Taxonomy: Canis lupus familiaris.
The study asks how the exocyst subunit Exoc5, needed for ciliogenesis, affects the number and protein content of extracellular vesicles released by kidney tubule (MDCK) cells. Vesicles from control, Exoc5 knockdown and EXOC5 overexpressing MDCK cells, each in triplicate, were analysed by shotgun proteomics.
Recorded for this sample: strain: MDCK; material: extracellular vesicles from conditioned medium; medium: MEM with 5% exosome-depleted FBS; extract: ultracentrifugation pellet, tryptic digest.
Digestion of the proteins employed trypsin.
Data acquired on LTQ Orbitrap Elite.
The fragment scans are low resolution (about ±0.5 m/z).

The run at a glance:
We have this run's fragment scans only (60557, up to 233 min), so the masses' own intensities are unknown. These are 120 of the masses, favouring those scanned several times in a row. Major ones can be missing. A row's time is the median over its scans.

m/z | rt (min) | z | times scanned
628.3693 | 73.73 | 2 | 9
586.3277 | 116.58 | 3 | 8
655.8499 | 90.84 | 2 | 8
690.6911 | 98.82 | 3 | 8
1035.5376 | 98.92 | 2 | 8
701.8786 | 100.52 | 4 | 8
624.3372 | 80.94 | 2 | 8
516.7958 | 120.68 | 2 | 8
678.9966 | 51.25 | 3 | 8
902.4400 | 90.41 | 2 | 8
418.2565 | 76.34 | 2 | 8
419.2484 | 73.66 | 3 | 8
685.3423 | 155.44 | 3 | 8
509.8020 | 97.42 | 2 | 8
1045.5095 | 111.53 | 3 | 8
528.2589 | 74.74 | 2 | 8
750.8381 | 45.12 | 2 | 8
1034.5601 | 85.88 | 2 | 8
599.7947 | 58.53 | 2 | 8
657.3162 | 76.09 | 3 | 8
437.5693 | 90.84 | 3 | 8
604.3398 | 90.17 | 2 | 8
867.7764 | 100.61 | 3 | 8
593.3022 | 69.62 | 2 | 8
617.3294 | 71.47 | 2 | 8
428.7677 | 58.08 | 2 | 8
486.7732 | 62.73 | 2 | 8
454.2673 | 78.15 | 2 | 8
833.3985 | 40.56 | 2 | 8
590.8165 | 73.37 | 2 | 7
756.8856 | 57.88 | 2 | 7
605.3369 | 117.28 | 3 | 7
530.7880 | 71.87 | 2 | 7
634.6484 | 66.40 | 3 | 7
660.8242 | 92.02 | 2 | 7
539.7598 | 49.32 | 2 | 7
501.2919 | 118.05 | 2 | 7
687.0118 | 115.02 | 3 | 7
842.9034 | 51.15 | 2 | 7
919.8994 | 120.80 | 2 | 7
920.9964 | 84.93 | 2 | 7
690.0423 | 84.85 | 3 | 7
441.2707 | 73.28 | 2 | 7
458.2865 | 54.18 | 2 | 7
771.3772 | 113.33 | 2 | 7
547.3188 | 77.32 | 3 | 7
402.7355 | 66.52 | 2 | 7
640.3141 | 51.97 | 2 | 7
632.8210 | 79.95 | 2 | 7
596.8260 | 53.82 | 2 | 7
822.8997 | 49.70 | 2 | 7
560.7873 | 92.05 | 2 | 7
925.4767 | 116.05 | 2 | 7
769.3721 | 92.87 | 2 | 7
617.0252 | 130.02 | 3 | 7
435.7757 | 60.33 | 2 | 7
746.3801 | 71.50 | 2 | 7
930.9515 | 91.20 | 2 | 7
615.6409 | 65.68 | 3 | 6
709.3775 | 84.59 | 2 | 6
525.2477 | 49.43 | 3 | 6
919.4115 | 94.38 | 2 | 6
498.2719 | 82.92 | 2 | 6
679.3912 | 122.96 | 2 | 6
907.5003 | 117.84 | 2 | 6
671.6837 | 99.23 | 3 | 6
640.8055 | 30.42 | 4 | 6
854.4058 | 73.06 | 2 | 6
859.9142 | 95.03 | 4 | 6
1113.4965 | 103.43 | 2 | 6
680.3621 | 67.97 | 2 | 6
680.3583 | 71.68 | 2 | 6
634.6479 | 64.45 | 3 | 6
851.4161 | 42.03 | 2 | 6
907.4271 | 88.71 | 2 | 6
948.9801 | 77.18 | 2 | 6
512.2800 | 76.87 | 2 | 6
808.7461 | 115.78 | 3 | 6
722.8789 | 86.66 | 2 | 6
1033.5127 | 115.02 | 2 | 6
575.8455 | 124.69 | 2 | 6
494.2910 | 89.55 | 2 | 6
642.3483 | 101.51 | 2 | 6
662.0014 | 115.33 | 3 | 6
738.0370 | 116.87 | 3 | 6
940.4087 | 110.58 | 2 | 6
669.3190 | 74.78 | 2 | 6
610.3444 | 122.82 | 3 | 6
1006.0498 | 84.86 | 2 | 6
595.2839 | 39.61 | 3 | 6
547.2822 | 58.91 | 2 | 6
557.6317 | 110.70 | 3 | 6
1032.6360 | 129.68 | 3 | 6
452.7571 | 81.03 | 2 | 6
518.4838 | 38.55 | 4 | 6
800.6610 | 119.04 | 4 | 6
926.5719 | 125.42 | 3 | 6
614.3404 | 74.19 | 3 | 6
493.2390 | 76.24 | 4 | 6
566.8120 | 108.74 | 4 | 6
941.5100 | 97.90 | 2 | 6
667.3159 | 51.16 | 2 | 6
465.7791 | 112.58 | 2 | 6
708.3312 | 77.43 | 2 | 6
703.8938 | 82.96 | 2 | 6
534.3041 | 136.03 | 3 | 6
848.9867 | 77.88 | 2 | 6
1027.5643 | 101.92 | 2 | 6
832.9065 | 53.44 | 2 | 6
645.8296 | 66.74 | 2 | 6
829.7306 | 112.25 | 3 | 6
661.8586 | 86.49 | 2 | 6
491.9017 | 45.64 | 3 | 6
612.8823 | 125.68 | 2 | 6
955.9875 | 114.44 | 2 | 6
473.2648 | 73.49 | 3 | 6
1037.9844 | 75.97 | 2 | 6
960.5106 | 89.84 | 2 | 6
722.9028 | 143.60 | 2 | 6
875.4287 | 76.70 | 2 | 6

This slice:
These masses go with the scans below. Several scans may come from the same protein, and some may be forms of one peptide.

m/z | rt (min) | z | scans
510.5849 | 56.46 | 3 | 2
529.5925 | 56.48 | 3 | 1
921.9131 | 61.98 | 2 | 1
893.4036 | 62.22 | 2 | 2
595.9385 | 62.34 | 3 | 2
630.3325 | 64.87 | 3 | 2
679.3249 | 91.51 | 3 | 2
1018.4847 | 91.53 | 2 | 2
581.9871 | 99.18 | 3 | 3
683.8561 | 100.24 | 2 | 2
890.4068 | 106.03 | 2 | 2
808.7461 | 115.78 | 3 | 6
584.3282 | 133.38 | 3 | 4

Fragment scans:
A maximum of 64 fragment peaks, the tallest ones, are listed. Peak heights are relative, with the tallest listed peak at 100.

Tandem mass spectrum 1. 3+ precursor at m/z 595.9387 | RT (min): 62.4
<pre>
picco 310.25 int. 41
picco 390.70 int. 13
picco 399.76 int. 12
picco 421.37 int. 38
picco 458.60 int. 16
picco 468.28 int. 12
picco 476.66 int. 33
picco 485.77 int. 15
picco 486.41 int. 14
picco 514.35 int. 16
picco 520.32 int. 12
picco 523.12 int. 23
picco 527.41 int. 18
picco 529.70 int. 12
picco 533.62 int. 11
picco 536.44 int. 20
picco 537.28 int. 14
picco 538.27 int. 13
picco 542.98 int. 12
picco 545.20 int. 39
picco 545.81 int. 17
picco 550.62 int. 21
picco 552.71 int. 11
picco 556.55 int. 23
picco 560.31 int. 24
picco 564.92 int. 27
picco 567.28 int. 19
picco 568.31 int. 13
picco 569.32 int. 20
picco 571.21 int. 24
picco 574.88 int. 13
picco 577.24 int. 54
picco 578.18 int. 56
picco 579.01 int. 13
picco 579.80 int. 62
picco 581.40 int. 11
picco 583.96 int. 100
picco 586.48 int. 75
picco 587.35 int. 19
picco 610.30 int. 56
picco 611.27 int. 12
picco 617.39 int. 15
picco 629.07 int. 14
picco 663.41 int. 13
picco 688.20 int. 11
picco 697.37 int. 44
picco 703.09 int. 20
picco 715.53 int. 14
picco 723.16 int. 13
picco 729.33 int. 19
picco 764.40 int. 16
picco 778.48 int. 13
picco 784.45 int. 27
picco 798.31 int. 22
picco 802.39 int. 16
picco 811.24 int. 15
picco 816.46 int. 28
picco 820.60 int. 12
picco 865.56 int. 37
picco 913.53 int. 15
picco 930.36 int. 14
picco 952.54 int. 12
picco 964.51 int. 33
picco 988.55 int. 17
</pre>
Best hit: SLYHDISGDTSGDYQK (confidence 99%)
Marked peaks:
<pre>
picco 310.25 int. 41 none
picco 390.70 int. 13 none
picco 399.76 int. 12 none
picco 421.37 int. 38 none
picco 458.60 int. 16 none
picco 468.28 int. 12 none
picco 476.66 int. 33 none
picco 485.77 int. 15 y9^2 or b9-H2O^2
picco 486.41 int. 14 none
picco 514.35 int. 16 none
picco 520.32 int. 12 none
picco 523.12 int. 23 none
picco 527.41 int. 18 none
picco 529.70 int. 12 none
picco 533.62 int. 11 none
picco 536.44 int. 20 none
picco 537.28 int. 14 none
picco 538.27 int. 13 none
picco 542.98 int. 12 none
picco 545.20 int. 39 b10^2
picco 545.81 int. 17 none
picco 550.62 int. 21 none
picco 552.71 int. 11 none
picco 556.55 int. 23 none
picco 560.31 int. 24 none
picco 564.92 int. 27 none
picco 567.28 int. 19 none
picco 568.31 int. 13 none
picco 569.32 int. 20 none
picco 571.21 int. 24 none
picco 574.88 int. 13 none
picco 577.24 int. 54 none
picco 578.18 int. 56 none
picco 579.01 int. 13 none
picco 579.80 int. 62 b11-H2O^2
picco 581.40 int. 11 none
picco 583.96 int. 100 none
picco 586.48 int. 75 none
picco 587.35 int. 19 none
picco 610.30 int. 56 y5
picco 611.27 int. 12 y5 iso1
picco 617.39 int. 15 b12^2
picco 629.07 int. 14 none
picco 663.41 int. 13 none
picco 688.20 int. 11 none
picco 697.37 int. 44 y6
picco 703.09 int. 20 none
picco 715.53 int. 14 none
picco 723.16 int. 13 none
picco 729.33 int. 19 b6
picco 764.40 int. 16 none
picco 778.48 int. 13 none
picco 784.45 int. 27 none
picco 798.31 int. 22 y7
picco 802.39 int. 16 none
picco 811.24 int. 15 none
picco 816.46 int. 28 b7
picco 820.60 int. 12 b15^2
picco 865.56 int. 37 none
picco 913.53 int. 15 y8
picco 930.36 int. 14 none
picco 952.54 int. 12 none
picco 964.51 int. 33 none
picco 988.55 int. 17 b9
</pre>

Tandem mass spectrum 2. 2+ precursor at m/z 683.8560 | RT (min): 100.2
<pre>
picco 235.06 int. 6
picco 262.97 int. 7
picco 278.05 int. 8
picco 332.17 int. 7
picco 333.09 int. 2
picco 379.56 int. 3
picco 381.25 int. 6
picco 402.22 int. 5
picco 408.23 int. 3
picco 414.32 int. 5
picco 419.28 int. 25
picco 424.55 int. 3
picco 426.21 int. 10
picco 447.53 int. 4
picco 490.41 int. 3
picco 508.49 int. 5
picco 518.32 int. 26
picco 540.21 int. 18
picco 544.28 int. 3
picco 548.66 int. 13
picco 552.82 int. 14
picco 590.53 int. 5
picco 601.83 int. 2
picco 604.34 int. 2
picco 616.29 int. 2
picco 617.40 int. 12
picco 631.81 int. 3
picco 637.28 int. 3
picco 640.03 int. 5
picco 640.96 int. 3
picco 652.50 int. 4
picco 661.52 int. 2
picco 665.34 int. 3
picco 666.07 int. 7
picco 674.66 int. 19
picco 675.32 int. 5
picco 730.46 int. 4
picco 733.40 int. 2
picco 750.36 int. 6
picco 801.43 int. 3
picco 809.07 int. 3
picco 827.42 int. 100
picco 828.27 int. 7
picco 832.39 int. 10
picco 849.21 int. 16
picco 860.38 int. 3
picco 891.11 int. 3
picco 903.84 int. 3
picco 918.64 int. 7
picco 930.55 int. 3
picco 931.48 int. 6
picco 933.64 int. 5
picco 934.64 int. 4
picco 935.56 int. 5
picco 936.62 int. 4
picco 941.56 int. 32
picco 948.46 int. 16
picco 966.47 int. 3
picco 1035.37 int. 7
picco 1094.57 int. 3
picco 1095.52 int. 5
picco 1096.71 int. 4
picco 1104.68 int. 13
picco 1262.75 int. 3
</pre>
Best hit: DFYNPLVVSGQK (confidence 99%)
Marked peaks:
<pre>
picco 235.06 int. 6 a2
picco 262.97 int. 7 none
picco 278.05 int. 8 none
picco 332.17 int. 7 y3
picco 333.09 int. 2 none
picco 379.56 int. 3 none
picco 381.25 int. 6 none
picco 402.22 int. 5 y4-NH3
picco 408.23 int. 3 b3-H2O
picco 414.32 int. 5 y8^2
picco 419.28 int. 25 y4
picco 424.55 int. 3 none
picco 426.21 int. 10 b3
picco 447.53 int. 4 none
picco 490.41 int. 3 none
picco 508.49 int. 5 none
picco 518.32 int. 26 y5
picco 540.21 int. 18 b4
picco 544.28 int. 3 none
picco 548.66 int. 13 none
picco 552.82 int. 14 y10^2
picco 590.53 int. 5 none
picco 601.83 int. 2 none
picco 604.34 int. 2 none
picco 616.29 int. 2 none
picco 617.40 int. 12 y6
picco 631.81 int. 3 none
picco 637.28 int. 3 b5
picco 640.03 int. 5 none
picco 640.96 int. 3 none
picco 652.50 int. 4 none
picco 661.52 int. 2 none
picco 665.34 int. 3 none
picco 666.07 int. 7 none
picco 674.66 int. 19 prec-H2O^2
picco 675.32 int. 5 none
picco 730.46 int. 4 y7
picco 733.40 int. 2 b6-NH3
picco 750.36 int. 6 b6
picco 801.43 int. 3 none
picco 809.07 int. 3 none
picco 827.42 int. 100 y8
picco 828.27 int. 7 y8 iso1
picco 832.39 int. 10 b7-NH3
picco 849.21 int. 16 none
picco 860.38 int. 3 none
picco 891.11 int. 3 none
picco 903.84 int. 3 none
picco 918.64 int. 7 none
picco 930.55 int. 3 b8-H2O
picco 931.48 int. 6 b8-NH3
picco 933.64 int. 5 none
picco 934.64 int. 4 none
picco 935.56 int. 5 none
picco 936.62 int. 4 none
picco 941.56 int. 32 y9
picco 948.46 int. 16 b8
picco 966.47 int. 3 none
picco 1035.37 int. 7 none
picco 1094.57 int. 3 none
picco 1095.52 int. 5 none
picco 1096.71 int. 4 none
picco 1104.68 int. 13 y10
picco 1262.75 int. 3 none
</pre>

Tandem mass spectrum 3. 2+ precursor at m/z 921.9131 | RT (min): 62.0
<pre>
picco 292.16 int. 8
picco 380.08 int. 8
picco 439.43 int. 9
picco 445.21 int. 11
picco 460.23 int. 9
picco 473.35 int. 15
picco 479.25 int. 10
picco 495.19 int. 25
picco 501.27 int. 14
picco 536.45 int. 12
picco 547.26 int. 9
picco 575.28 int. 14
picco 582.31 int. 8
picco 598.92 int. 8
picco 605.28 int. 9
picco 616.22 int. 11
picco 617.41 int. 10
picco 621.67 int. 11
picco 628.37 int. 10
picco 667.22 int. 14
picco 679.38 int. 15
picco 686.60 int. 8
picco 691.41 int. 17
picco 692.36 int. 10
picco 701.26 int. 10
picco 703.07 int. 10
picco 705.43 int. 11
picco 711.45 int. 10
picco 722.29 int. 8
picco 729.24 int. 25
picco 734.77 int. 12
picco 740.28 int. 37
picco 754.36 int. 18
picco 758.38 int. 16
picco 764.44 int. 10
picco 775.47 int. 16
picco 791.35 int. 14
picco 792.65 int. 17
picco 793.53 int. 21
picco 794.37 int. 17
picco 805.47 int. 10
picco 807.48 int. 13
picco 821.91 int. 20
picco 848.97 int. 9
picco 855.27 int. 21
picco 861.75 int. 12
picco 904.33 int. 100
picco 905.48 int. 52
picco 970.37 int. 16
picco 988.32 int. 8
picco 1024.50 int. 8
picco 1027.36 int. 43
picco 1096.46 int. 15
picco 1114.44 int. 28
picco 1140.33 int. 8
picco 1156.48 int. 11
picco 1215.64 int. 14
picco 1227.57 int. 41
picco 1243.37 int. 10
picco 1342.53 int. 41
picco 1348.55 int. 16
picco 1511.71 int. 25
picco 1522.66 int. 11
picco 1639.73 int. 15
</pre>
Relative to scan 1, this peptide measures about 57.02 Da heavier. Shared peaks include that scan's b6 and b9. Shifted by that mass: scan 1's y5 to 667.22, y6 to 754.36, y7 to 855.27, y8 to 970.37.
Best hit: SLYHDISGDTSGDYQK[Carbamidomethyl] (confidence 65%)
Marked peaks:
<pre>
picco 292.16 int. 8 none
picco 380.08 int. 8 none
picco 439.43 int. 9 none
picco 445.21 int. 11 none
picco 460.23 int. 9 none
picco 473.35 int. 15 none
picco 479.25 int. 10 none
picco 495.19 int. 25 y3
picco 501.27 int. 14 b4
picco 536.45 int. 12 none
picco 547.26 int. 9 none
picco 575.28 int. 14 none
picco 582.31 int. 8 none
picco 598.92 int. 8 none
picco 605.28 int. 9 none
picco 616.22 int. 11 b5
picco 617.41 int. 10 none
picco 621.67 int. 11 none
picco 628.37 int. 10 none
picco 667.22 int. 14 y5
picco 679.38 int. 15 none
picco 686.60 int. 8 none
picco 691.41 int. 17 none
picco 692.36 int. 10 none
picco 701.26 int. 10 a6
picco 703.07 int. 10 none
picco 705.43 int. 11 none
picco 711.45 int. 10 none
picco 722.29 int. 8 none
picco 729.24 int. 25 b6
picco 734.77 int. 12 none
picco 740.28 int. 37 y13^2
picco 754.36 int. 18 y6
picco 758.38 int. 16 none
picco 764.44 int. 10 none
picco 775.47 int. 16 none
picco 791.35 int. 14 none
picco 792.65 int. 17 none
picco 793.53 int. 21 none
picco 794.37 int. 17 none
picco 805.47 int. 10 none
picco 807.48 int. 13 none
picco 821.91 int. 20 y14^2
picco 848.97 int. 9 none
picco 855.27 int. 21 y7
picco 861.75 int. 12 none
picco 904.33 int. 100 none
picco 905.48 int. 52 none
picco 970.37 int. 16 y8
picco 988.32 int. 8 b9
picco 1024.50 int. 8 none
picco 1027.36 int. 43 y9
picco 1096.46 int. 15 y10-H2O
picco 1114.44 int. 28 y10
picco 1140.33 int. 8 none
picco 1156.48 int. 11 none
picco 1215.64 int. 14 none
picco 1227.57 int. 41 y11
picco 1243.37 int. 10 none
picco 1342.53 int. 41 y12
picco 1348.55 int. 16 b13
picco 1511.71 int. 25 b14
picco 1522.66 int. 11 none
picco 1639.73 int. 15 b15
</pre>

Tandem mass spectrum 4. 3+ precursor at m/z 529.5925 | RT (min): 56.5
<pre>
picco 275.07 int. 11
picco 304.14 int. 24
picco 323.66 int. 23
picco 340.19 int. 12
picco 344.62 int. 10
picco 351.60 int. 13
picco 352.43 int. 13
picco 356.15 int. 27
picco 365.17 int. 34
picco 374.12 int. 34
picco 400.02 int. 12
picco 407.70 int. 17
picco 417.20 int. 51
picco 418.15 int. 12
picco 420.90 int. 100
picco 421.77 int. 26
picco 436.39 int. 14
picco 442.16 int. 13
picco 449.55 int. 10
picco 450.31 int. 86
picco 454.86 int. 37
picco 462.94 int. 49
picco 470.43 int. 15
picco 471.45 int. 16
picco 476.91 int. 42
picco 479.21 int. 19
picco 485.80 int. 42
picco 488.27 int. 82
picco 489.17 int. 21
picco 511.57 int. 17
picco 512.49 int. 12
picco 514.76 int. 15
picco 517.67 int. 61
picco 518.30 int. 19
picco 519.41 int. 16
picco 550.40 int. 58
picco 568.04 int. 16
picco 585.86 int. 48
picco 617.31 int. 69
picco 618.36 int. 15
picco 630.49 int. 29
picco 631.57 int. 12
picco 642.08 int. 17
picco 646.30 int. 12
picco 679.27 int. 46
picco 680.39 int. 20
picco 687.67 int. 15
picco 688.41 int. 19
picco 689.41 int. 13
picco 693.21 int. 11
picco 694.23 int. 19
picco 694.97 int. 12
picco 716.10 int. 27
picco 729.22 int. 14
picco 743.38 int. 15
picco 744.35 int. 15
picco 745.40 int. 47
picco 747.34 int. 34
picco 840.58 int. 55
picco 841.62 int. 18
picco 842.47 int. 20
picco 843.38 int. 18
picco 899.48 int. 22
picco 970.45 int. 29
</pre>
Best hit: none found

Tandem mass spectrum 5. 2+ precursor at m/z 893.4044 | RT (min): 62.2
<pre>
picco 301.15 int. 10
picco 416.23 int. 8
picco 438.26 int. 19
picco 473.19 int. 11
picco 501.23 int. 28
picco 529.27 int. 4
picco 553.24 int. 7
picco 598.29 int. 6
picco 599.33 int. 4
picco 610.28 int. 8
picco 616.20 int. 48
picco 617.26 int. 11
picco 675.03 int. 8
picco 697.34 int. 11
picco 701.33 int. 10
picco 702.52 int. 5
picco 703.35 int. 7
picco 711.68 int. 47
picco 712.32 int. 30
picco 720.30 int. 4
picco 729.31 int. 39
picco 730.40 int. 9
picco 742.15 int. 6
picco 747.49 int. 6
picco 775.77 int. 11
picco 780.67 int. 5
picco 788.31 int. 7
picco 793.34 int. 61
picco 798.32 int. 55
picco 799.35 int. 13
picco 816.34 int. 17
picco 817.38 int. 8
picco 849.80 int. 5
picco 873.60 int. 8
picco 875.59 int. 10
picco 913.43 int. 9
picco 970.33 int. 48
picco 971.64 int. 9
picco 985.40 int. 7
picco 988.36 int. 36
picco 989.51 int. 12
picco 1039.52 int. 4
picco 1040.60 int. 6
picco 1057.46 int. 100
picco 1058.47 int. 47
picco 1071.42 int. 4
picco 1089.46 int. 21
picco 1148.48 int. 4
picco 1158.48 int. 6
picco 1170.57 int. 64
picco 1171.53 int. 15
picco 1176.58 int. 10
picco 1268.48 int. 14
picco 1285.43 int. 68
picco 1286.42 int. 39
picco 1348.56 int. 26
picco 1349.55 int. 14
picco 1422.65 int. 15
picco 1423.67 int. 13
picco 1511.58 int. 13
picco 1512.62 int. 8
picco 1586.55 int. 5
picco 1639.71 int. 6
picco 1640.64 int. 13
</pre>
The same neutral mass as scan 1, at another charge and at about the same time. The peaks in common include that scan's b6, b7, b9, y5, y6, y7 and y8.
Best hit: SLYHDISGDTSGDYQK (confidence 99%)
Marked peaks:
<pre>
picco 301.15 int. 10 none
picco 416.23 int. 8 none
picco 438.26 int. 19 y3
picco 473.19 int. 11 a4
picco 501.23 int. 28 b4
picco 529.27 int. 4 y10^2
picco 553.24 int. 7 y4
picco 598.29 int. 6 b5-H2O
picco 599.33 int. 4 none
picco 610.28 int. 8 y5
picco 616.20 int. 48 b5
picco 617.26 int. 11 b5 iso1
picco 675.03 int. 8 none
picco 697.34 int. 11 y6
picco 701.33 int. 10 a6
picco 702.52 int. 5 none
picco 703.35 int. 7 none
picco 711.68 int. 47 y13^2
picco 712.32 int. 30 none
picco 720.30 int. 4 none
picco 729.31 int. 39 b6
picco 730.40 int. 9 b6 iso1
picco 742.15 int. 6 none
picco 747.49 int. 6 none
picco 775.77 int. 11 none
picco 780.67 int. 5 none
picco 788.31 int. 7 a7
picco 793.34 int. 61 y14^2
picco 798.32 int. 55 y7
picco 799.35 int. 13 y7 iso1
picco 816.34 int. 17 b7
picco 817.38 int. 8 b7 iso1
picco 849.80 int. 5 y15^2
picco 873.60 int. 8 none
picco 875.59 int. 10 none
picco 913.43 int. 9 y8
picco 970.33 int. 48 y9
picco 971.64 int. 9 none
picco 985.40 int. 7 none
picco 988.36 int. 36 b9
picco 989.51 int. 12 b9 iso1
picco 1039.52 int. 4 y10-H2O
picco 1040.60 int. 6 none
picco 1057.46 int. 100 y10
picco 1058.47 int. 47 y10 iso1
picco 1071.42 int. 4 b10-H2O
picco 1089.46 int. 21 b10
picco 1148.48 int. 4 a11
picco 1158.48 int. 6 b11-H2O
picco 1170.57 int. 64 y11
picco 1171.53 int. 15 y11 iso1
picco 1176.58 int. 10 b11
picco 1268.48 int. 14 y12-NH3
picco 1285.43 int. 68 y12
picco 1286.42 int. 39 y12 iso1
picco 1348.56 int. 26 b13
picco 1349.55 int. 14 b13 iso1
picco 1422.65 int. 15 y13
picco 1423.67 int. 13 y13 iso1
picco 1511.58 int. 13 b14
picco 1512.62 int. 8 b14 iso1
picco 1586.55 int. 5 none
picco 1639.71 int. 6 b15
picco 1640.64 int. 13 none
</pre>

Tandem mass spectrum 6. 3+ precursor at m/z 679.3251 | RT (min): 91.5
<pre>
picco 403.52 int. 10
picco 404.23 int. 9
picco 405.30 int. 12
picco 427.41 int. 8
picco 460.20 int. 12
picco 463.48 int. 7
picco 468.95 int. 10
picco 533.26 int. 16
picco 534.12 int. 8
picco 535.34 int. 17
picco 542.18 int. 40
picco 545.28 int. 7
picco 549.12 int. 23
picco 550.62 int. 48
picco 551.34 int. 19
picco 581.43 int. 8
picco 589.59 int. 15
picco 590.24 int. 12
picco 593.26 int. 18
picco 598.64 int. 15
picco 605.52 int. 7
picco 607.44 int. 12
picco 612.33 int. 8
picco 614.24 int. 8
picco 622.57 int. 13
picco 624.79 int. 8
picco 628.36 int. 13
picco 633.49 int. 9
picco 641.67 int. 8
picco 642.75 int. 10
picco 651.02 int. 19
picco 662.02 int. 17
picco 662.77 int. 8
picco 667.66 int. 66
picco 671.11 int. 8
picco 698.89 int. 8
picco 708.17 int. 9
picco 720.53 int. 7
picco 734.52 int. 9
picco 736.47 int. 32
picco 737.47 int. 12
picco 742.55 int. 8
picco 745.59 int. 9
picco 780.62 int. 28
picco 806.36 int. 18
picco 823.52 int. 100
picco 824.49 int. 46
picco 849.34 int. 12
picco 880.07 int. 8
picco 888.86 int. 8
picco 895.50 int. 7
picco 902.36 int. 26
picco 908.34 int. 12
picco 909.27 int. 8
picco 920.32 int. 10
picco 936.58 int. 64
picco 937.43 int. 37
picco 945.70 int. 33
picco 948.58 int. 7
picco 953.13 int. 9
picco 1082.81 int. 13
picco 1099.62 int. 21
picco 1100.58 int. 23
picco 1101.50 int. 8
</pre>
Best hit: QKDC[Carbamidomethyl]NYQYISNSFQIK (confidence 99%)
Marked peaks:
<pre>
picco 403.52 int. 10 none
picco 404.23 int. 9 none
picco 405.30 int. 12 b6^2
picco 427.41 int. 8 none
picco 460.20 int. 12 none
picco 463.48 int. 7 none
picco 468.95 int. 10 y8^2
picco 533.26 int. 16 none
picco 534.12 int. 8 none
picco 535.34 int. 17 y4
picco 542.18 int. 40 none
picco 545.28 int. 7 none
picco 549.12 int. 23 none
picco 550.62 int. 48 y9^2 or b8^2
picco 551.34 int. 19 none
picco 581.43 int. 8 none
picco 589.59 int. 15 none
picco 590.24 int. 12 none
picco 593.26 int. 18 none
picco 598.64 int. 15 none
picco 605.52 int. 7 none
picco 607.44 int. 12 b9^2
picco 612.33 int. 8 none
picco 614.24 int. 8 y10^2
picco 622.57 int. 13 none
picco 624.79 int. 8 none
picco 628.36 int. 13 b5-H2O
picco 633.49 int. 9 none
picco 641.67 int. 8 none
picco 642.75 int. 10 none
picco 651.02 int. 19 b10^2
picco 662.02 int. 17 none
picco 662.77 int. 8 none
picco 667.66 int. 66 none
picco 671.11 int. 8 none
picco 698.89 int. 8 b11-H2O^2
picco 708.17 int. 9 b11^2
picco 720.53 int. 7 none
picco 734.52 int. 9 none
picco 736.47 int. 32 y6
picco 737.47 int. 12 y6 iso1
picco 742.55 int. 8 b12-H2O^2
picco 745.59 int. 9 none
picco 780.62 int. 28 none
picco 806.36 int. 18 none
picco 823.52 int. 100 y7
picco 824.49 int. 46 y7 iso1
picco 849.34 int. 12 none
picco 880.07 int. 8 b14-H2O^2
picco 888.86 int. 8 b14^2
picco 895.50 int. 7 none
picco 902.36 int. 26 none
picco 908.34 int. 12 none
picco 909.27 int. 8 none
picco 920.32 int. 10 none
picco 936.58 int. 64 y8
picco 937.43 int. 37 none
picco 945.70 int. 33 b15^2
picco 948.58 int. 7 none
picco 953.13 int. 9 none
picco 1082.81 int. 13 none
picco 1099.62 int. 21 y9
picco 1100.58 int. 23 b8
picco 1101.50 int. 8 b8 iso1
</pre>

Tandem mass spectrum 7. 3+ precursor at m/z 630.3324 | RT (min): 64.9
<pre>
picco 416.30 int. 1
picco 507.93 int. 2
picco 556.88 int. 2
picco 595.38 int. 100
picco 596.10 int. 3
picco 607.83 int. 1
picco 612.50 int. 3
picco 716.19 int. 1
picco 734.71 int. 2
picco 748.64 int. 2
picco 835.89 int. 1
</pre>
Best hit: no reliable match

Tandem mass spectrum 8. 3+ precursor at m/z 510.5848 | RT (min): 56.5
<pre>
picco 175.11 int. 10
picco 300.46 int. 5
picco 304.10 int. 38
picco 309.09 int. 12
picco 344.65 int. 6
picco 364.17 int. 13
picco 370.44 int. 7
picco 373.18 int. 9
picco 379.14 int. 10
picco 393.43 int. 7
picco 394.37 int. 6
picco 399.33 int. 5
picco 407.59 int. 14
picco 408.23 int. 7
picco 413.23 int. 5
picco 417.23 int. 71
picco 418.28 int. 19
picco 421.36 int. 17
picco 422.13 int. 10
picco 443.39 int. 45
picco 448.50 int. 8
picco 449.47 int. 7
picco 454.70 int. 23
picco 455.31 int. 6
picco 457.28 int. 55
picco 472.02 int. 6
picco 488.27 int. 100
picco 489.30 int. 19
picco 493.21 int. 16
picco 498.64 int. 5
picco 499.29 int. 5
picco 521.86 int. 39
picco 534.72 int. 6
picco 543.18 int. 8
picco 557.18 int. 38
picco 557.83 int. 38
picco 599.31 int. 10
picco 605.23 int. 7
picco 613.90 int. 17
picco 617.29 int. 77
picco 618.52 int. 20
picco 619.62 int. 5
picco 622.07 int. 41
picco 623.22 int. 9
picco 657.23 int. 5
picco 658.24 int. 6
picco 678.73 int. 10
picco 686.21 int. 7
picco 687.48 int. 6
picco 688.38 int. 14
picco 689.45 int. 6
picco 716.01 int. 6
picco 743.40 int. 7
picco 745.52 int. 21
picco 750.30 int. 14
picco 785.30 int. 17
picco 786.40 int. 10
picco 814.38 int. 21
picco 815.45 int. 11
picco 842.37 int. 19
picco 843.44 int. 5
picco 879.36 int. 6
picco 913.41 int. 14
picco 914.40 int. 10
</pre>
Best hit: VGGHAAEYGAEALER (confidence 99%)
Marked peaks:
<pre>
picco 175.11 int. 10 y1
picco 300.46 int. 5 none
picco 304.10 int. 38 y2
picco 309.09 int. 12 none
picco 344.65 int. 6 y6^2
picco 364.17 int. 13 y7-H2O^2
picco 370.44 int. 7 none
picco 373.18 int. 9 y7^2
picco 379.14 int. 10 none
picco 393.43 int. 7 none
picco 394.37 int. 6 none
picco 399.33 int. 5 none
picco 407.59 int. 14 none
picco 408.23 int. 7 none
picco 413.23 int. 5 none
picco 417.23 int. 71 y3
picco 418.28 int. 19 y3 iso1
picco 421.36 int. 17 none
picco 422.13 int. 10 none
picco 443.39 int. 45 none
picco 448.50 int. 8 none
picco 449.47 int. 7 none
picco 454.70 int. 23 y8^2
picco 455.31 int. 6 none
picco 457.28 int. 55 b10^2
picco 472.02 int. 6 none
picco 488.27 int. 100 y4
picco 489.30 int. 19 y4 iso1
picco 493.21 int. 16 b6
picco 498.64 int. 5 none
picco 499.29 int. 5 none
picco 521.86 int. 39 b11^2
picco 534.72 int. 6 none
picco 543.18 int. 8 none
picco 557.18 int. 38 b12^2
picco 557.83 int. 38 none
picco 599.31 int. 10 y5-H2O
picco 605.23 int. 7 none
picco 613.90 int. 17 b13^2
picco 617.29 int. 77 y5
picco 618.52 int. 20 none
picco 619.62 int. 5 none
picco 622.07 int. 41 none
picco 623.22 int. 9 none
picco 657.23 int. 5 none
picco 658.24 int. 6 none
picco 678.73 int. 10 none
picco 686.21 int. 7 none
picco 687.48 int. 6 y13^2
picco 688.38 int. 14 y6
picco 689.45 int. 6 y6 iso1
picco 716.01 int. 6 y14^2
picco 743.40 int. 7 none
picco 745.52 int. 21 none
picco 750.30 int. 14 none
picco 785.30 int. 17 b8
picco 786.40 int. 10 b8 iso1
picco 814.38 int. 21 none
picco 815.45 int. 11 none
picco 842.37 int. 19 b9
picco 843.44 int. 5 b9 iso1
picco 879.36 int. 6 none
picco 913.41 int. 14 b10
picco 914.40 int. 10 b10 iso1
</pre>

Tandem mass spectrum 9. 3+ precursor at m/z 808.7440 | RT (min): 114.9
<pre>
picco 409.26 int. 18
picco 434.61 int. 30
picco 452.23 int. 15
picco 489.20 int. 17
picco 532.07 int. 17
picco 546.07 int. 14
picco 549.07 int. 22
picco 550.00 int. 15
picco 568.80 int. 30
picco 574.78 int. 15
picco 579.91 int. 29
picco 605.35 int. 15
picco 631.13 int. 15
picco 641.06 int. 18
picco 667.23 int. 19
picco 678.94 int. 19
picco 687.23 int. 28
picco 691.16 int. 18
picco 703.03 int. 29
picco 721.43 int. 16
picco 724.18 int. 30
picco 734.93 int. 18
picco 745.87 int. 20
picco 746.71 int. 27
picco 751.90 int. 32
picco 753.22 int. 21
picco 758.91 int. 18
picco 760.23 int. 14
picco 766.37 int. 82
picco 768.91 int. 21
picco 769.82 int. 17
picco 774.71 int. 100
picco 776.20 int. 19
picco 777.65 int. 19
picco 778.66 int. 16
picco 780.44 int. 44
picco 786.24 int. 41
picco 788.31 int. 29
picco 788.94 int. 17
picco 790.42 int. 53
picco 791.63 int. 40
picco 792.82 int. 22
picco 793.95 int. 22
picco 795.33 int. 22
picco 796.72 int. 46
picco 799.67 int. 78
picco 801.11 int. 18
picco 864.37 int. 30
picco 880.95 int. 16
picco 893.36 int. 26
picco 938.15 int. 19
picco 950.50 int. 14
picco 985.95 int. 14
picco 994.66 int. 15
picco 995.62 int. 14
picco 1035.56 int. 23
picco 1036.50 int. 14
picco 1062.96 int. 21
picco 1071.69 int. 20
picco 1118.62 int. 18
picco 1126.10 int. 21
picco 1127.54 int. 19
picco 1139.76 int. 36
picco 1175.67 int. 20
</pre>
Best hit: AVEHLDDLPGALSELSD[Carbamidomethyl]LHAHK (confidence 35%) / AVEHLDDLPGALSELSDLH[Carbamidomethyl]AHK (confidence 25%) / AVEHLDDLPGALSELSDLHAH[Carbamidomethyl]K (confidence 10%)
Marked peaks (top candidate):
<pre>
picco 409.26 int. 18 none
picco 434.61 int. 30 none
picco 452.23 int. 15 none
picco 489.20 int. 17 none
picco 532.07 int. 17 none
picco 546.07 int. 14 none
picco 549.07 int. 22 none
picco 550.00 int. 15 none
picco 568.80 int. 30 none
picco 574.78 int. 15 none
picco 579.91 int. 29 none
picco 605.35 int. 15 y5
picco 631.13 int. 15 none
picco 641.06 int. 18 none
picco 667.23 int. 19 none
picco 678.94 int. 19 none
picco 687.23 int. 28 none
picco 691.16 int. 18 none
picco 703.03 int. 29 none
picco 721.43 int. 16 none
picco 724.18 int. 30 none
picco 734.93 int. 18 none
picco 745.87 int. 20 none
picco 746.71 int. 27 none
picco 751.90 int. 32 none
picco 753.22 int. 21 none
picco 758.91 int. 18 none
picco 760.23 int. 14 none
picco 766.37 int. 82 y14^2
picco 768.91 int. 21 none
picco 769.82 int. 17 none
picco 774.71 int. 100 none
picco 776.20 int. 19 none
picco 777.65 int. 19 none
picco 778.66 int. 16 none
picco 780.44 int. 44 b7
picco 786.24 int. 41 none
picco 788.31 int. 29 none
picco 788.94 int. 17 none
picco 790.42 int. 53 none
picco 791.63 int. 40 none
picco 792.82 int. 22 none
picco 793.95 int. 22 none
picco 795.33 int. 22 none
picco 796.72 int. 46 none
picco 799.67 int. 78 none
picco 801.11 int. 18 none
picco 864.37 int. 30 y7
picco 880.95 int. 16 none
picco 893.36 int. 26 b8
picco 938.15 int. 19 y17^2
picco 950.50 int. 14 none
picco 985.95 int. 14 none
picco 994.66 int. 15 y18^2
picco 995.62 int. 14 none
picco 1035.56 int. 23 b19^2
picco 1036.50 int. 14 none
picco 1062.96 int. 21 y19^2
picco 1071.69 int. 20 none
picco 1118.62 int. 18 b11 or y20-H2O^2
picco 1126.10 int. 21 none
picco 1127.54 int. 19 y20^2
picco 1139.76 int. 36 b21^2
picco 1175.67 int. 20 none
</pre>

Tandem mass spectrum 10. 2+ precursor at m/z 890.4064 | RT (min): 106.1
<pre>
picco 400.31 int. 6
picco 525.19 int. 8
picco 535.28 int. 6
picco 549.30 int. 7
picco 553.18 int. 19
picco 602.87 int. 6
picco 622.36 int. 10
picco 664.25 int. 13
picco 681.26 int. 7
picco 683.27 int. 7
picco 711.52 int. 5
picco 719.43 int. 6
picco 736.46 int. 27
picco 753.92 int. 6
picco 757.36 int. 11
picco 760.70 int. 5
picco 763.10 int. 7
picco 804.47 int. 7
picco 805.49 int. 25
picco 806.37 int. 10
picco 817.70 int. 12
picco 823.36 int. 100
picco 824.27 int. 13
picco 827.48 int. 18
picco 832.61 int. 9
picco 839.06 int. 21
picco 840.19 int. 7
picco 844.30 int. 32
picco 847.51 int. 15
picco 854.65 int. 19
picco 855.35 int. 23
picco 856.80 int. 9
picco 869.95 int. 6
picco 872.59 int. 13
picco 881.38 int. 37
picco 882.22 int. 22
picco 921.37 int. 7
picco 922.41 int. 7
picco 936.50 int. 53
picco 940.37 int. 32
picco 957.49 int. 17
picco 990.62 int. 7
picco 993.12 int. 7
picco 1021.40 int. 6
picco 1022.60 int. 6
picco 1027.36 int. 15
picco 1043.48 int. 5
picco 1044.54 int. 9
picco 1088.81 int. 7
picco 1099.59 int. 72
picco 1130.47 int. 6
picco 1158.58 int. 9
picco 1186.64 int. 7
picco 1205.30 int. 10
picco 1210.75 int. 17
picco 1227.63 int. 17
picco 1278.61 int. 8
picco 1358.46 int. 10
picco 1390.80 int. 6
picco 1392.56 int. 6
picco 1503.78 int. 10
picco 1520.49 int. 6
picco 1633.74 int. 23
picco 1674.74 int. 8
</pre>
Against scan 6, the neutral mass is about 256.16 Da lighter. The peaks in common include scan 6's y4, y6, y7, y8 and y9. Moved by the same mass: scan 6's b8 to 844.30 (b6 here).
Best hit: DC[Carbamidomethyl]NYQYISNSFQIK (confidence 99%)
Marked peaks:
<pre>
picco 400.31 int. 6 none
picco 525.19 int. 8 a4
picco 535.28 int. 6 y4
picco 549.30 int. 7 none
picco 553.18 int. 19 b4
picco 602.87 int. 6 none
picco 622.36 int. 10 y5
picco 664.25 int. 13 b5-NH3
picco 681.26 int. 7 b5
picco 683.27 int. 7 none
picco 711.52 int. 5 none
picco 719.43 int. 6 y6-NH3
picco 736.46 int. 27 y6
picco 753.92 int. 6 none
picco 757.36 int. 11 none
picco 760.70 int. 5 none
picco 763.10 int. 7 none
picco 804.47 int. 7 none
picco 805.49 int. 25 y7-H2O
picco 806.37 int. 10 none
picco 817.70 int. 12 none
picco 823.36 int. 100 y7
picco 824.27 int. 13 y7 iso1
picco 827.48 int. 18 none
picco 832.61 int. 9 none
picco 839.06 int. 21 none
picco 840.19 int. 7 none
picco 844.30 int. 32 b6
picco 847.51 int. 15 none
picco 854.65 int. 19 none
picco 855.35 int. 23 none
picco 856.80 int. 9 none
picco 869.95 int. 6 none
picco 872.59 int. 13 none
picco 881.38 int. 37 prec-H2O^2
picco 882.22 int. 22 none
picco 921.37 int. 7 none
picco 922.41 int. 7 none
picco 936.50 int. 53 y8
picco 940.37 int. 32 b7-NH3
picco 957.49 int. 17 b7
picco 990.62 int. 7 none
picco 993.12 int. 7 none
picco 1021.40 int. 6 none
picco 1022.60 int. 6 none
picco 1027.36 int. 15 b8-NH3
picco 1043.48 int. 5 none
picco 1044.54 int. 9 b8
picco 1088.81 int. 7 none
picco 1099.59 int. 72 y9
picco 1130.47 int. 6 a9
picco 1158.58 int. 9 b9
picco 1186.64 int. 7 none
picco 1205.30 int. 10 none
picco 1210.75 int. 17 none
picco 1227.63 int. 17 y10
picco 1278.61 int. 8 none
picco 1358.46 int. 10 none
picco 1390.80 int. 6 y11
picco 1392.56 int. 6 b11
picco 1503.78 int. 10 none
picco 1520.49 int. 6 b12
picco 1633.74 int. 23 b13
picco 1674.74 int. 8 none
</pre>

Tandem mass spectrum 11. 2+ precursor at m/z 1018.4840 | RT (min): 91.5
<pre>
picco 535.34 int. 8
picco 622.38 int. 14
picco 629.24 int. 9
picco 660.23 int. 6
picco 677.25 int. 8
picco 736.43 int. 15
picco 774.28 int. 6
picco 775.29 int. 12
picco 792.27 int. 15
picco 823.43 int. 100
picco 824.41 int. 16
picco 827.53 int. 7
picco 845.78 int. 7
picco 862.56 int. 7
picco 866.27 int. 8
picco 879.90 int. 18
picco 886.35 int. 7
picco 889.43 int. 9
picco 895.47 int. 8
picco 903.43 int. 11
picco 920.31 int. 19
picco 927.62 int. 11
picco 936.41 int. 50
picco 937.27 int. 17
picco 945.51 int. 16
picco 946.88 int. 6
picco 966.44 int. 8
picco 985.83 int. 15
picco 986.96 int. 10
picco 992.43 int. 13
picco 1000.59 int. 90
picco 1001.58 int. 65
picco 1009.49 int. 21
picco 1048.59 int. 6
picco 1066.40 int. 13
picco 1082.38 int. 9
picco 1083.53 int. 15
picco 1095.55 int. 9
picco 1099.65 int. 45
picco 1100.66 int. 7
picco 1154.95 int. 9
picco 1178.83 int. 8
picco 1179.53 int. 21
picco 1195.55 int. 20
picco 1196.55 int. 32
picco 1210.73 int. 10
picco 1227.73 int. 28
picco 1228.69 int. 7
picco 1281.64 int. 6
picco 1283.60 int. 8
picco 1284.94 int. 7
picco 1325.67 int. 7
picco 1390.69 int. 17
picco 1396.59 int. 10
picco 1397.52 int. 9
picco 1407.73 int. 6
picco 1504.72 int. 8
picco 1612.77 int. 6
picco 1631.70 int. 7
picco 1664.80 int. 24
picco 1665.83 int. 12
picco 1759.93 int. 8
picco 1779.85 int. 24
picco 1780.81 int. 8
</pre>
The same neutral mass as scan 6, at another charge and at about the same time. The peaks in common include scan 6's y4, y6, y7, y8 and y9.
Best hit: QKDC[Carbamidomethyl]NYQYISNSFQIK (confidence 99%)
Marked peaks:
<pre>
picco 535.34 int. 8 y4
picco 622.38 int. 14 y5
picco 629.24 int. 9 b5-NH3
picco 660.23 int. 6 none
picco 677.25 int. 8 none
picco 736.43 int. 15 y6
picco 774.28 int. 6 none
picco 775.29 int. 12 none
picco 792.27 int. 15 b6-NH3
picco 823.43 int. 100 y7
picco 824.41 int. 16 y7 iso1
picco 827.53 int. 7 none
picco 845.78 int. 7 none
picco 862.56 int. 7 none
picco 866.27 int. 8 none
picco 879.90 int. 18 none
picco 886.35 int. 7 none
picco 889.43 int. 9 none
picco 895.47 int. 8 none
picco 903.43 int. 11 none
picco 920.31 int. 19 b7-NH3
picco 927.62 int. 11 none
picco 936.41 int. 50 y8
picco 937.27 int. 17 y8 iso1
picco 945.51 int. 16 b15^2 or y15-H2O^2
picco 946.88 int. 6 none
picco 966.44 int. 8 none
picco 985.83 int. 15 none
picco 986.96 int. 10 none
picco 992.43 int. 13 none
picco 1000.59 int. 90 none
picco 1001.58 int. 65 none
picco 1009.49 int. 21 prec-H2O^2
picco 1048.59 int. 6 none
picco 1066.40 int. 13 none
picco 1082.38 int. 9 b8-H2O
picco 1083.53 int. 15 b8-NH3
picco 1095.55 int. 9 none
picco 1099.65 int. 45 y9
picco 1100.66 int. 7 y9 iso1
picco 1154.95 int. 9 none
picco 1178.83 int. 8 none
picco 1179.53 int. 21 none
picco 1195.55 int. 20 b9-H2O
picco 1196.55 int. 32 b9-NH3
picco 1210.73 int. 10 y10-NH3
picco 1227.73 int. 28 y10
picco 1228.69 int. 7 y10 iso1
picco 1281.64 int. 6 none
picco 1283.60 int. 8 b10-NH3
picco 1284.94 int. 7 none
picco 1325.67 int. 7 none
picco 1390.69 int. 17 y11
picco 1396.59 int. 10 b11-H2O
picco 1397.52 int. 9 b11-H2O iso1
picco 1407.73 int. 6 none
picco 1504.72 int. 8 y12
picco 1612.77 int. 6 none
picco 1631.70 int. 7 b13-NH3
picco 1664.80 int. 24 y13
picco 1665.83 int. 12 y13 iso1
picco 1759.93 int. 8 none
picco 1779.85 int. 24 y14
picco 1780.81 int. 8 y14 iso1
</pre>

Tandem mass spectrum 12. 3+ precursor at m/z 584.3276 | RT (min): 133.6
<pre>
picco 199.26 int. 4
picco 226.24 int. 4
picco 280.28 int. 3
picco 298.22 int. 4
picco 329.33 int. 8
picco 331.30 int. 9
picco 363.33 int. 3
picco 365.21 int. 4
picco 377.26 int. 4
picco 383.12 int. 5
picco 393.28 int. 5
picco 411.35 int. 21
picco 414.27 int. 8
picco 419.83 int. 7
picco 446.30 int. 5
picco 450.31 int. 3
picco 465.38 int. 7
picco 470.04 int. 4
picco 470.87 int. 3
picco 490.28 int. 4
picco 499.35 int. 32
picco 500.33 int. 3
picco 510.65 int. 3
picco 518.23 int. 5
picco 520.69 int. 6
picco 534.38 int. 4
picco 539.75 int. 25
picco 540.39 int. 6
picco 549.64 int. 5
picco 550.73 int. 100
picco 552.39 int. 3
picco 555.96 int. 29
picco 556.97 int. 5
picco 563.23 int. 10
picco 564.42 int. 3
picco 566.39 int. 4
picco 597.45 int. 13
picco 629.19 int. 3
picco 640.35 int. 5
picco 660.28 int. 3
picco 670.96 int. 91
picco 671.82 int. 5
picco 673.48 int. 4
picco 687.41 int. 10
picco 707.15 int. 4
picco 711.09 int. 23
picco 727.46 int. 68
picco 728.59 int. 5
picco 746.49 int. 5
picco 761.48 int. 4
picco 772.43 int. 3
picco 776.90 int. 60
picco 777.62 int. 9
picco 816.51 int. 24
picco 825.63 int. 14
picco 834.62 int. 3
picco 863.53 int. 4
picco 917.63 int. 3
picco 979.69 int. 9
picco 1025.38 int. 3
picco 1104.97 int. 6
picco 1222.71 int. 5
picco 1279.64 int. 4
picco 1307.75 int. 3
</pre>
Best hit: TPVLFDVYEIKDAIK (confidence 99%)
Marked peaks:
<pre>
picco 199.26 int. 4 b2
picco 226.24 int. 4 none
picco 280.28 int. 3 none
picco 298.22 int. 4 b3
picco 329.33 int. 8 none
picco 331.30 int. 9 y3
picco 363.33 int. 3 none
picco 365.21 int. 4 none
picco 377.26 int. 4 none
picco 383.12 int. 5 none
picco 393.28 int. 5 b4-H2O
picco 411.35 int. 21 b4
picco 414.27 int. 8 none
picco 419.83 int. 7 none
picco 446.30 int. 5 y4
picco 450.31 int. 3 none
picco 465.38 int. 7 none
picco 470.04 int. 4 none
picco 470.87 int. 3 none
picco 490.28 int. 4 y8^2
picco 499.35 int. 32 none
picco 500.33 int. 3 none
picco 510.65 int. 3 none
picco 518.23 int. 5 none
picco 520.69 int. 6 none
picco 534.38 int. 4 none
picco 539.75 int. 25 y9^2
picco 540.39 int. 6 none
picco 549.64 int. 5 none
picco 550.73 int. 100 y14^3
picco 552.39 int. 3 none
picco 555.96 int. 29 none
picco 556.97 int. 5 none
picco 563.23 int. 10 none
picco 564.42 int. 3 none
picco 566.39 int. 4 none
picco 597.45 int. 13 y10^2
picco 629.19 int. 3 none
picco 640.35 int. 5 none
picco 660.28 int. 3 none
picco 670.96 int. 91 y11^2
picco 671.82 int. 5 none
picco 673.48 int. 4 b6
picco 687.41 int. 10 y6
picco 707.15 int. 4 none
picco 711.09 int. 23 b12^2
picco 727.46 int. 68 y12^2
picco 728.59 int. 5 none
picco 746.49 int. 5 b13^2
picco 761.48 int. 4 none
picco 772.43 int. 3 b7
picco 776.90 int. 60 y13^2
picco 777.62 int. 9 none
picco 816.51 int. 24 y7
picco 825.63 int. 14 y14^2
picco 834.62 int. 3 none
picco 863.53 int. 4 none
picco 917.63 int. 3 none
picco 979.69 int. 9 y8
picco 1025.38 int. 3 none
picco 1104.97 int. 6 none
picco 1222.71 int. 5 none
picco 1279.64 int. 4 none
picco 1307.75 int. 3 none
</pre>

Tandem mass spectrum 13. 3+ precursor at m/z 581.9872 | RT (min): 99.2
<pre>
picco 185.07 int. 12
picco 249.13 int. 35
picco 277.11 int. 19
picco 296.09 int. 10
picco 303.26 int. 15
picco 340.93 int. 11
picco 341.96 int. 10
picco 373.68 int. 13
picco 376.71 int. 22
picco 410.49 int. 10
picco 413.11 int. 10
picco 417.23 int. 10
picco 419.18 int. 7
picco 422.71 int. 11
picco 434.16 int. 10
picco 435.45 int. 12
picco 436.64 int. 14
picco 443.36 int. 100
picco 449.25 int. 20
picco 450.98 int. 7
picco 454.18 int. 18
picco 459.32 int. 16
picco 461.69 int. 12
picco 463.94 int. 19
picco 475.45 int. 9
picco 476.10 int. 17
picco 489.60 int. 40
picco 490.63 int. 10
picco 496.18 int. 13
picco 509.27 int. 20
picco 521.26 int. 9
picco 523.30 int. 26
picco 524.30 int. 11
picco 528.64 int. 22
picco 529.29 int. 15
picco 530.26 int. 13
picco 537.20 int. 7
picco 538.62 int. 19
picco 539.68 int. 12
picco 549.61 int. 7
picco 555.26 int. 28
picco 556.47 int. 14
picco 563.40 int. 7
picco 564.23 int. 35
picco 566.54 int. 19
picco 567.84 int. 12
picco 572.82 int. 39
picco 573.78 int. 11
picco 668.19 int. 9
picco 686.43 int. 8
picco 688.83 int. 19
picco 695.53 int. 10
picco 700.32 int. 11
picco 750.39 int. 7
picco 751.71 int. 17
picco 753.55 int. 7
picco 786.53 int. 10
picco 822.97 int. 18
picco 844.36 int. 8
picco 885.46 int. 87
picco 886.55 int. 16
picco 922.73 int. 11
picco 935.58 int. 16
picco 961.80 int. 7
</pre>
Best hit: unknown

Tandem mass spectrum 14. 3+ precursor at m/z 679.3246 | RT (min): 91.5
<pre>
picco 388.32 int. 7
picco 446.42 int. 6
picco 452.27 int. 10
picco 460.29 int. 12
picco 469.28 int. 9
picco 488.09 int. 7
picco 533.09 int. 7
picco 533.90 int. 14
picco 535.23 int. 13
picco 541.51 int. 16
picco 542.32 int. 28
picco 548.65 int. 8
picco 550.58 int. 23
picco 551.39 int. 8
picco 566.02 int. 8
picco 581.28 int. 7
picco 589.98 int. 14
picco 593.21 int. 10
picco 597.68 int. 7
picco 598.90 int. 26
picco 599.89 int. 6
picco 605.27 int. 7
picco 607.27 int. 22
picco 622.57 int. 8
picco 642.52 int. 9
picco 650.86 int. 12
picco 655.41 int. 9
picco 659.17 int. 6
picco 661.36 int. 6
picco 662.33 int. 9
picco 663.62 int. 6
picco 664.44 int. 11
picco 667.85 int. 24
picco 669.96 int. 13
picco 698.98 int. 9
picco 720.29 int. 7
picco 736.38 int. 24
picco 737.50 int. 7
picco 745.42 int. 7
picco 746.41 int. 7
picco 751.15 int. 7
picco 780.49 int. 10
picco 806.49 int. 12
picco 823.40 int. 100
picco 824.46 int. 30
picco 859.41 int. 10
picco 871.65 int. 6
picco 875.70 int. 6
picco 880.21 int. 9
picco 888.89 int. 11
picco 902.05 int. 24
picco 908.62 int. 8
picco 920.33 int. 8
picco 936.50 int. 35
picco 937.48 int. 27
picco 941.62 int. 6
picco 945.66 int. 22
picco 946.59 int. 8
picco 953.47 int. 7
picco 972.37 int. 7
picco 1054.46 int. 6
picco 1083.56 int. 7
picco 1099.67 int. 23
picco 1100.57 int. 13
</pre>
The same neutral mass as scan 11, in a different charge state and at about the same time. Recurring here: scan 11's y4, y5, y6, y7, y8 and y9.
Best hit: QKDC[Carbamidomethyl]NYQYISNSFQIK (confidence 99%)
Marked peaks:
<pre>
picco 388.32 int. 7 y3
picco 446.42 int. 6 none
picco 452.27 int. 10 none
picco 460.29 int. 12 none
picco 469.28 int. 9 none
picco 488.09 int. 7 none
picco 533.09 int. 7 none
picco 533.90 int. 14 none
picco 535.23 int. 13 y4
picco 541.51 int. 16 none
picco 542.32 int. 28 none
picco 548.65 int. 8 none
picco 550.58 int. 23 y9^2 or b8^2
picco 551.39 int. 8 none
picco 566.02 int. 8 none
picco 581.28 int. 7 none
picco 589.98 int. 14 none
picco 593.21 int. 10 none
picco 597.68 int. 7 none
picco 598.90 int. 26 none
picco 599.89 int. 6 none
picco 605.27 int. 7 none
picco 607.27 int. 22 b9^2
picco 622.57 int. 8 y5
picco 642.52 int. 9 none
picco 650.86 int. 12 b10^2
picco 655.41 int. 9 none
picco 659.17 int. 6 none
picco 661.36 int. 6 none
picco 662.33 int. 9 none
picco 663.62 int. 6 none
picco 664.44 int. 11 none
picco 667.85 int. 24 none
picco 669.96 int. 13 none
picco 698.98 int. 9 b11-H2O^2
picco 720.29 int. 7 none
picco 736.38 int. 24 y6
picco 737.50 int. 7 y6 iso1
picco 745.42 int. 7 none
picco 746.41 int. 7 none
picco 751.15 int. 7 none
picco 780.49 int. 10 none
picco 806.49 int. 12 y7-NH3
picco 823.40 int. 100 y7
picco 824.46 int. 30 y7 iso1
picco 859.41 int. 10 none
picco 871.65 int. 6 none
picco 875.70 int. 6 none
picco 880.21 int. 9 none
picco 888.89 int. 11 b14^2
picco 902.05 int. 24 none
picco 908.62 int. 8 none
picco 920.33 int. 8 b7-NH3
picco 936.50 int. 35 y8
picco 937.48 int. 27 none
picco 941.62 int. 6 none
picco 945.66 int. 22 b15^2 or y15-H2O^2
picco 946.59 int. 8 none
picco 953.47 int. 7 none
picco 972.37 int. 7 none
picco 1054.46 int. 6 none
picco 1083.56 int. 7 none
picco 1099.67 int. 23 y9
picco 1100.57 int. 13 none
</pre>

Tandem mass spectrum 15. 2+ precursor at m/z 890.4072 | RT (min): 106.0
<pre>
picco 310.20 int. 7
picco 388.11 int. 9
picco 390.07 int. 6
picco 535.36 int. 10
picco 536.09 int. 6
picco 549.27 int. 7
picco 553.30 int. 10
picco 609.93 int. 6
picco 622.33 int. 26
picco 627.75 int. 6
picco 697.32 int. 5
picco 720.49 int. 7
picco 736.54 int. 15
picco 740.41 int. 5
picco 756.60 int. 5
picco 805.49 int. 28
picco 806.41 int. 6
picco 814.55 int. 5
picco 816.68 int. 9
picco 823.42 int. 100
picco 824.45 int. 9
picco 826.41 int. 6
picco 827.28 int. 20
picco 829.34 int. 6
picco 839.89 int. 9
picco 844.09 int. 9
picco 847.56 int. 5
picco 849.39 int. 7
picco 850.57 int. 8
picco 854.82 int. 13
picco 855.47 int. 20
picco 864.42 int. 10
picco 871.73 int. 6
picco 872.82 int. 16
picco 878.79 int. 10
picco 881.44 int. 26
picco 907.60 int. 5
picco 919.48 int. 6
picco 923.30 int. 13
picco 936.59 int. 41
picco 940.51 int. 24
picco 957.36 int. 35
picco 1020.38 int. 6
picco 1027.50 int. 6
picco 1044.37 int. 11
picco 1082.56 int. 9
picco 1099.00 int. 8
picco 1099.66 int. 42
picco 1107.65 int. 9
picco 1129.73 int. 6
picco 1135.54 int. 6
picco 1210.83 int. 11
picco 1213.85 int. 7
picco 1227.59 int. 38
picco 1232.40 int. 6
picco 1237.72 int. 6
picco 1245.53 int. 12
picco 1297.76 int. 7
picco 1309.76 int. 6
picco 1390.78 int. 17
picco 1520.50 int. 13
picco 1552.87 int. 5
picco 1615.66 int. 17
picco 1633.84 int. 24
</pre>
The same precursor as scan 10 and at about the same time. Recurring here: that scan's y4, y5, y6, y7, y8, y9, y10 and y11.
Best hit: DC[Carbamidomethyl]NYQYISNSFQIK (confidence 99%)
Marked peaks:
<pre>
picco 310.20 int. 7 none
picco 388.11 int. 9 y3
picco 390.07 int. 6 b3
picco 535.36 int. 10 y4
picco 536.09 int. 6 b4-NH3
picco 549.27 int. 7 none
picco 553.30 int. 10 b4
picco 609.93 int. 6 none
picco 622.33 int. 26 y5
picco 627.75 int. 6 none
picco 697.32 int. 5 none
picco 720.49 int. 7 none
picco 736.54 int. 15 y6
picco 740.41 int. 5 none
picco 756.60 int. 5 none
picco 805.49 int. 28 y7-H2O
picco 806.41 int. 6 none
picco 814.55 int. 5 none
picco 816.68 int. 9 none
picco 823.42 int. 100 y7
picco 824.45 int. 9 y7 iso1
picco 826.41 int. 6 b6-H2O
picco 827.28 int. 20 b6-NH3
picco 829.34 int. 6 none
picco 839.89 int. 9 none
picco 844.09 int. 9 b6
picco 847.56 int. 5 none
picco 849.39 int. 7 none
picco 850.57 int. 8 none
picco 854.82 int. 13 none
picco 855.47 int. 20 none
picco 864.42 int. 10 none
picco 871.73 int. 6 none
picco 872.82 int. 16 none
picco 878.79 int. 10 none
picco 881.44 int. 26 prec-H2O^2
picco 907.60 int. 5 none
picco 919.48 int. 6 y8-NH3
picco 923.30 int. 13 none
picco 936.59 int. 41 y8
picco 940.51 int. 24 b7-NH3
picco 957.36 int. 35 b7
picco 1020.38 int. 6 none
picco 1027.50 int. 6 b8-NH3
picco 1044.37 int. 11 b8
picco 1082.56 int. 9 y9-NH3
picco 1099.00 int. 8 none
picco 1099.66 int. 42 y9
picco 1107.65 int. 9 none
picco 1129.73 int. 6 none
picco 1135.54 int. 6 none
picco 1210.83 int. 11 none
picco 1213.85 int. 7 none
picco 1227.59 int. 38 y10
picco 1232.40 int. 6 none
picco 1237.72 int. 6 none
picco 1245.53 int. 12 b10
picco 1297.76 int. 7 none
picco 1309.76 int. 6 none
picco 1390.78 int. 17 y11
picco 1520.50 int. 13 b12
picco 1552.87 int. 5 none
picco 1615.66 int. 17 b13-H2O
picco 1633.84 int. 24 b13
</pre>

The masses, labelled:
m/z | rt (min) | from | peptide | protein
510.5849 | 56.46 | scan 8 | VGGHAAEYGAEALER | HBA of Bos taurus (or a close relative), a contaminant
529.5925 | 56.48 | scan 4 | not assigned | -
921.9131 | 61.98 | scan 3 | SLYHDISGDTSGDYQK[Carbamidomethyl] (uncertain) | Annexin (A0A8C0Z6P4), if the peptide is right
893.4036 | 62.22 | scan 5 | SLYHDISGDTSGDYQK | Annexin (A0A8C0Z6P4)
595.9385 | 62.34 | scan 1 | SLYHDISGDTSGDYQK | Annexin (A0A8C0Z6P4)
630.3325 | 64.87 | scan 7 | not assigned | -
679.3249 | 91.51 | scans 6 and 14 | QKDC[Carbamidomethyl]NYQYISNSFQIK | MAC-inhibitory protein (A0A8C0P373)
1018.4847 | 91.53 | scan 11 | QKDC[Carbamidomethyl]NYQYISNSFQIK | MAC-inhibitory protein (A0A8C0P373)
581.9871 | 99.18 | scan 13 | not assigned | -
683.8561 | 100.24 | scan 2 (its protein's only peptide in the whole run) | DFYNPLVVSGQK | CLDN4 (rests on one peptide)
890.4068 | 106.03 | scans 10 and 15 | DC[Carbamidomethyl]NYQYISNSFQIK | MAC-inhibitory protein (A0A8C0P373)
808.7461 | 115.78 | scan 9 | AVEHLDDLPGALSELSD[Carbamidomethyl]LHAHK (only a guess) | HBA of Bos taurus (or a close relative), a contaminant, if the peptide is right
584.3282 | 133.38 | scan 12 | TPVLFDVYEIKDAIK | Annexin (A0A8C0Z6P4)

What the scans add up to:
- Scans 1, 5 and 12: 2 peptides of Annexin (A0A8C0Z6P4). These scans cover residues 615-629 and 823-838 of its 848 residues. Scan 3 may belong here too.
- Scans 6, 10, 11, 14 and 15: 2 peptides of MAC-inhibitory protein (A0A8C0P373). These scans cover residues 84-99 of its 139 residues.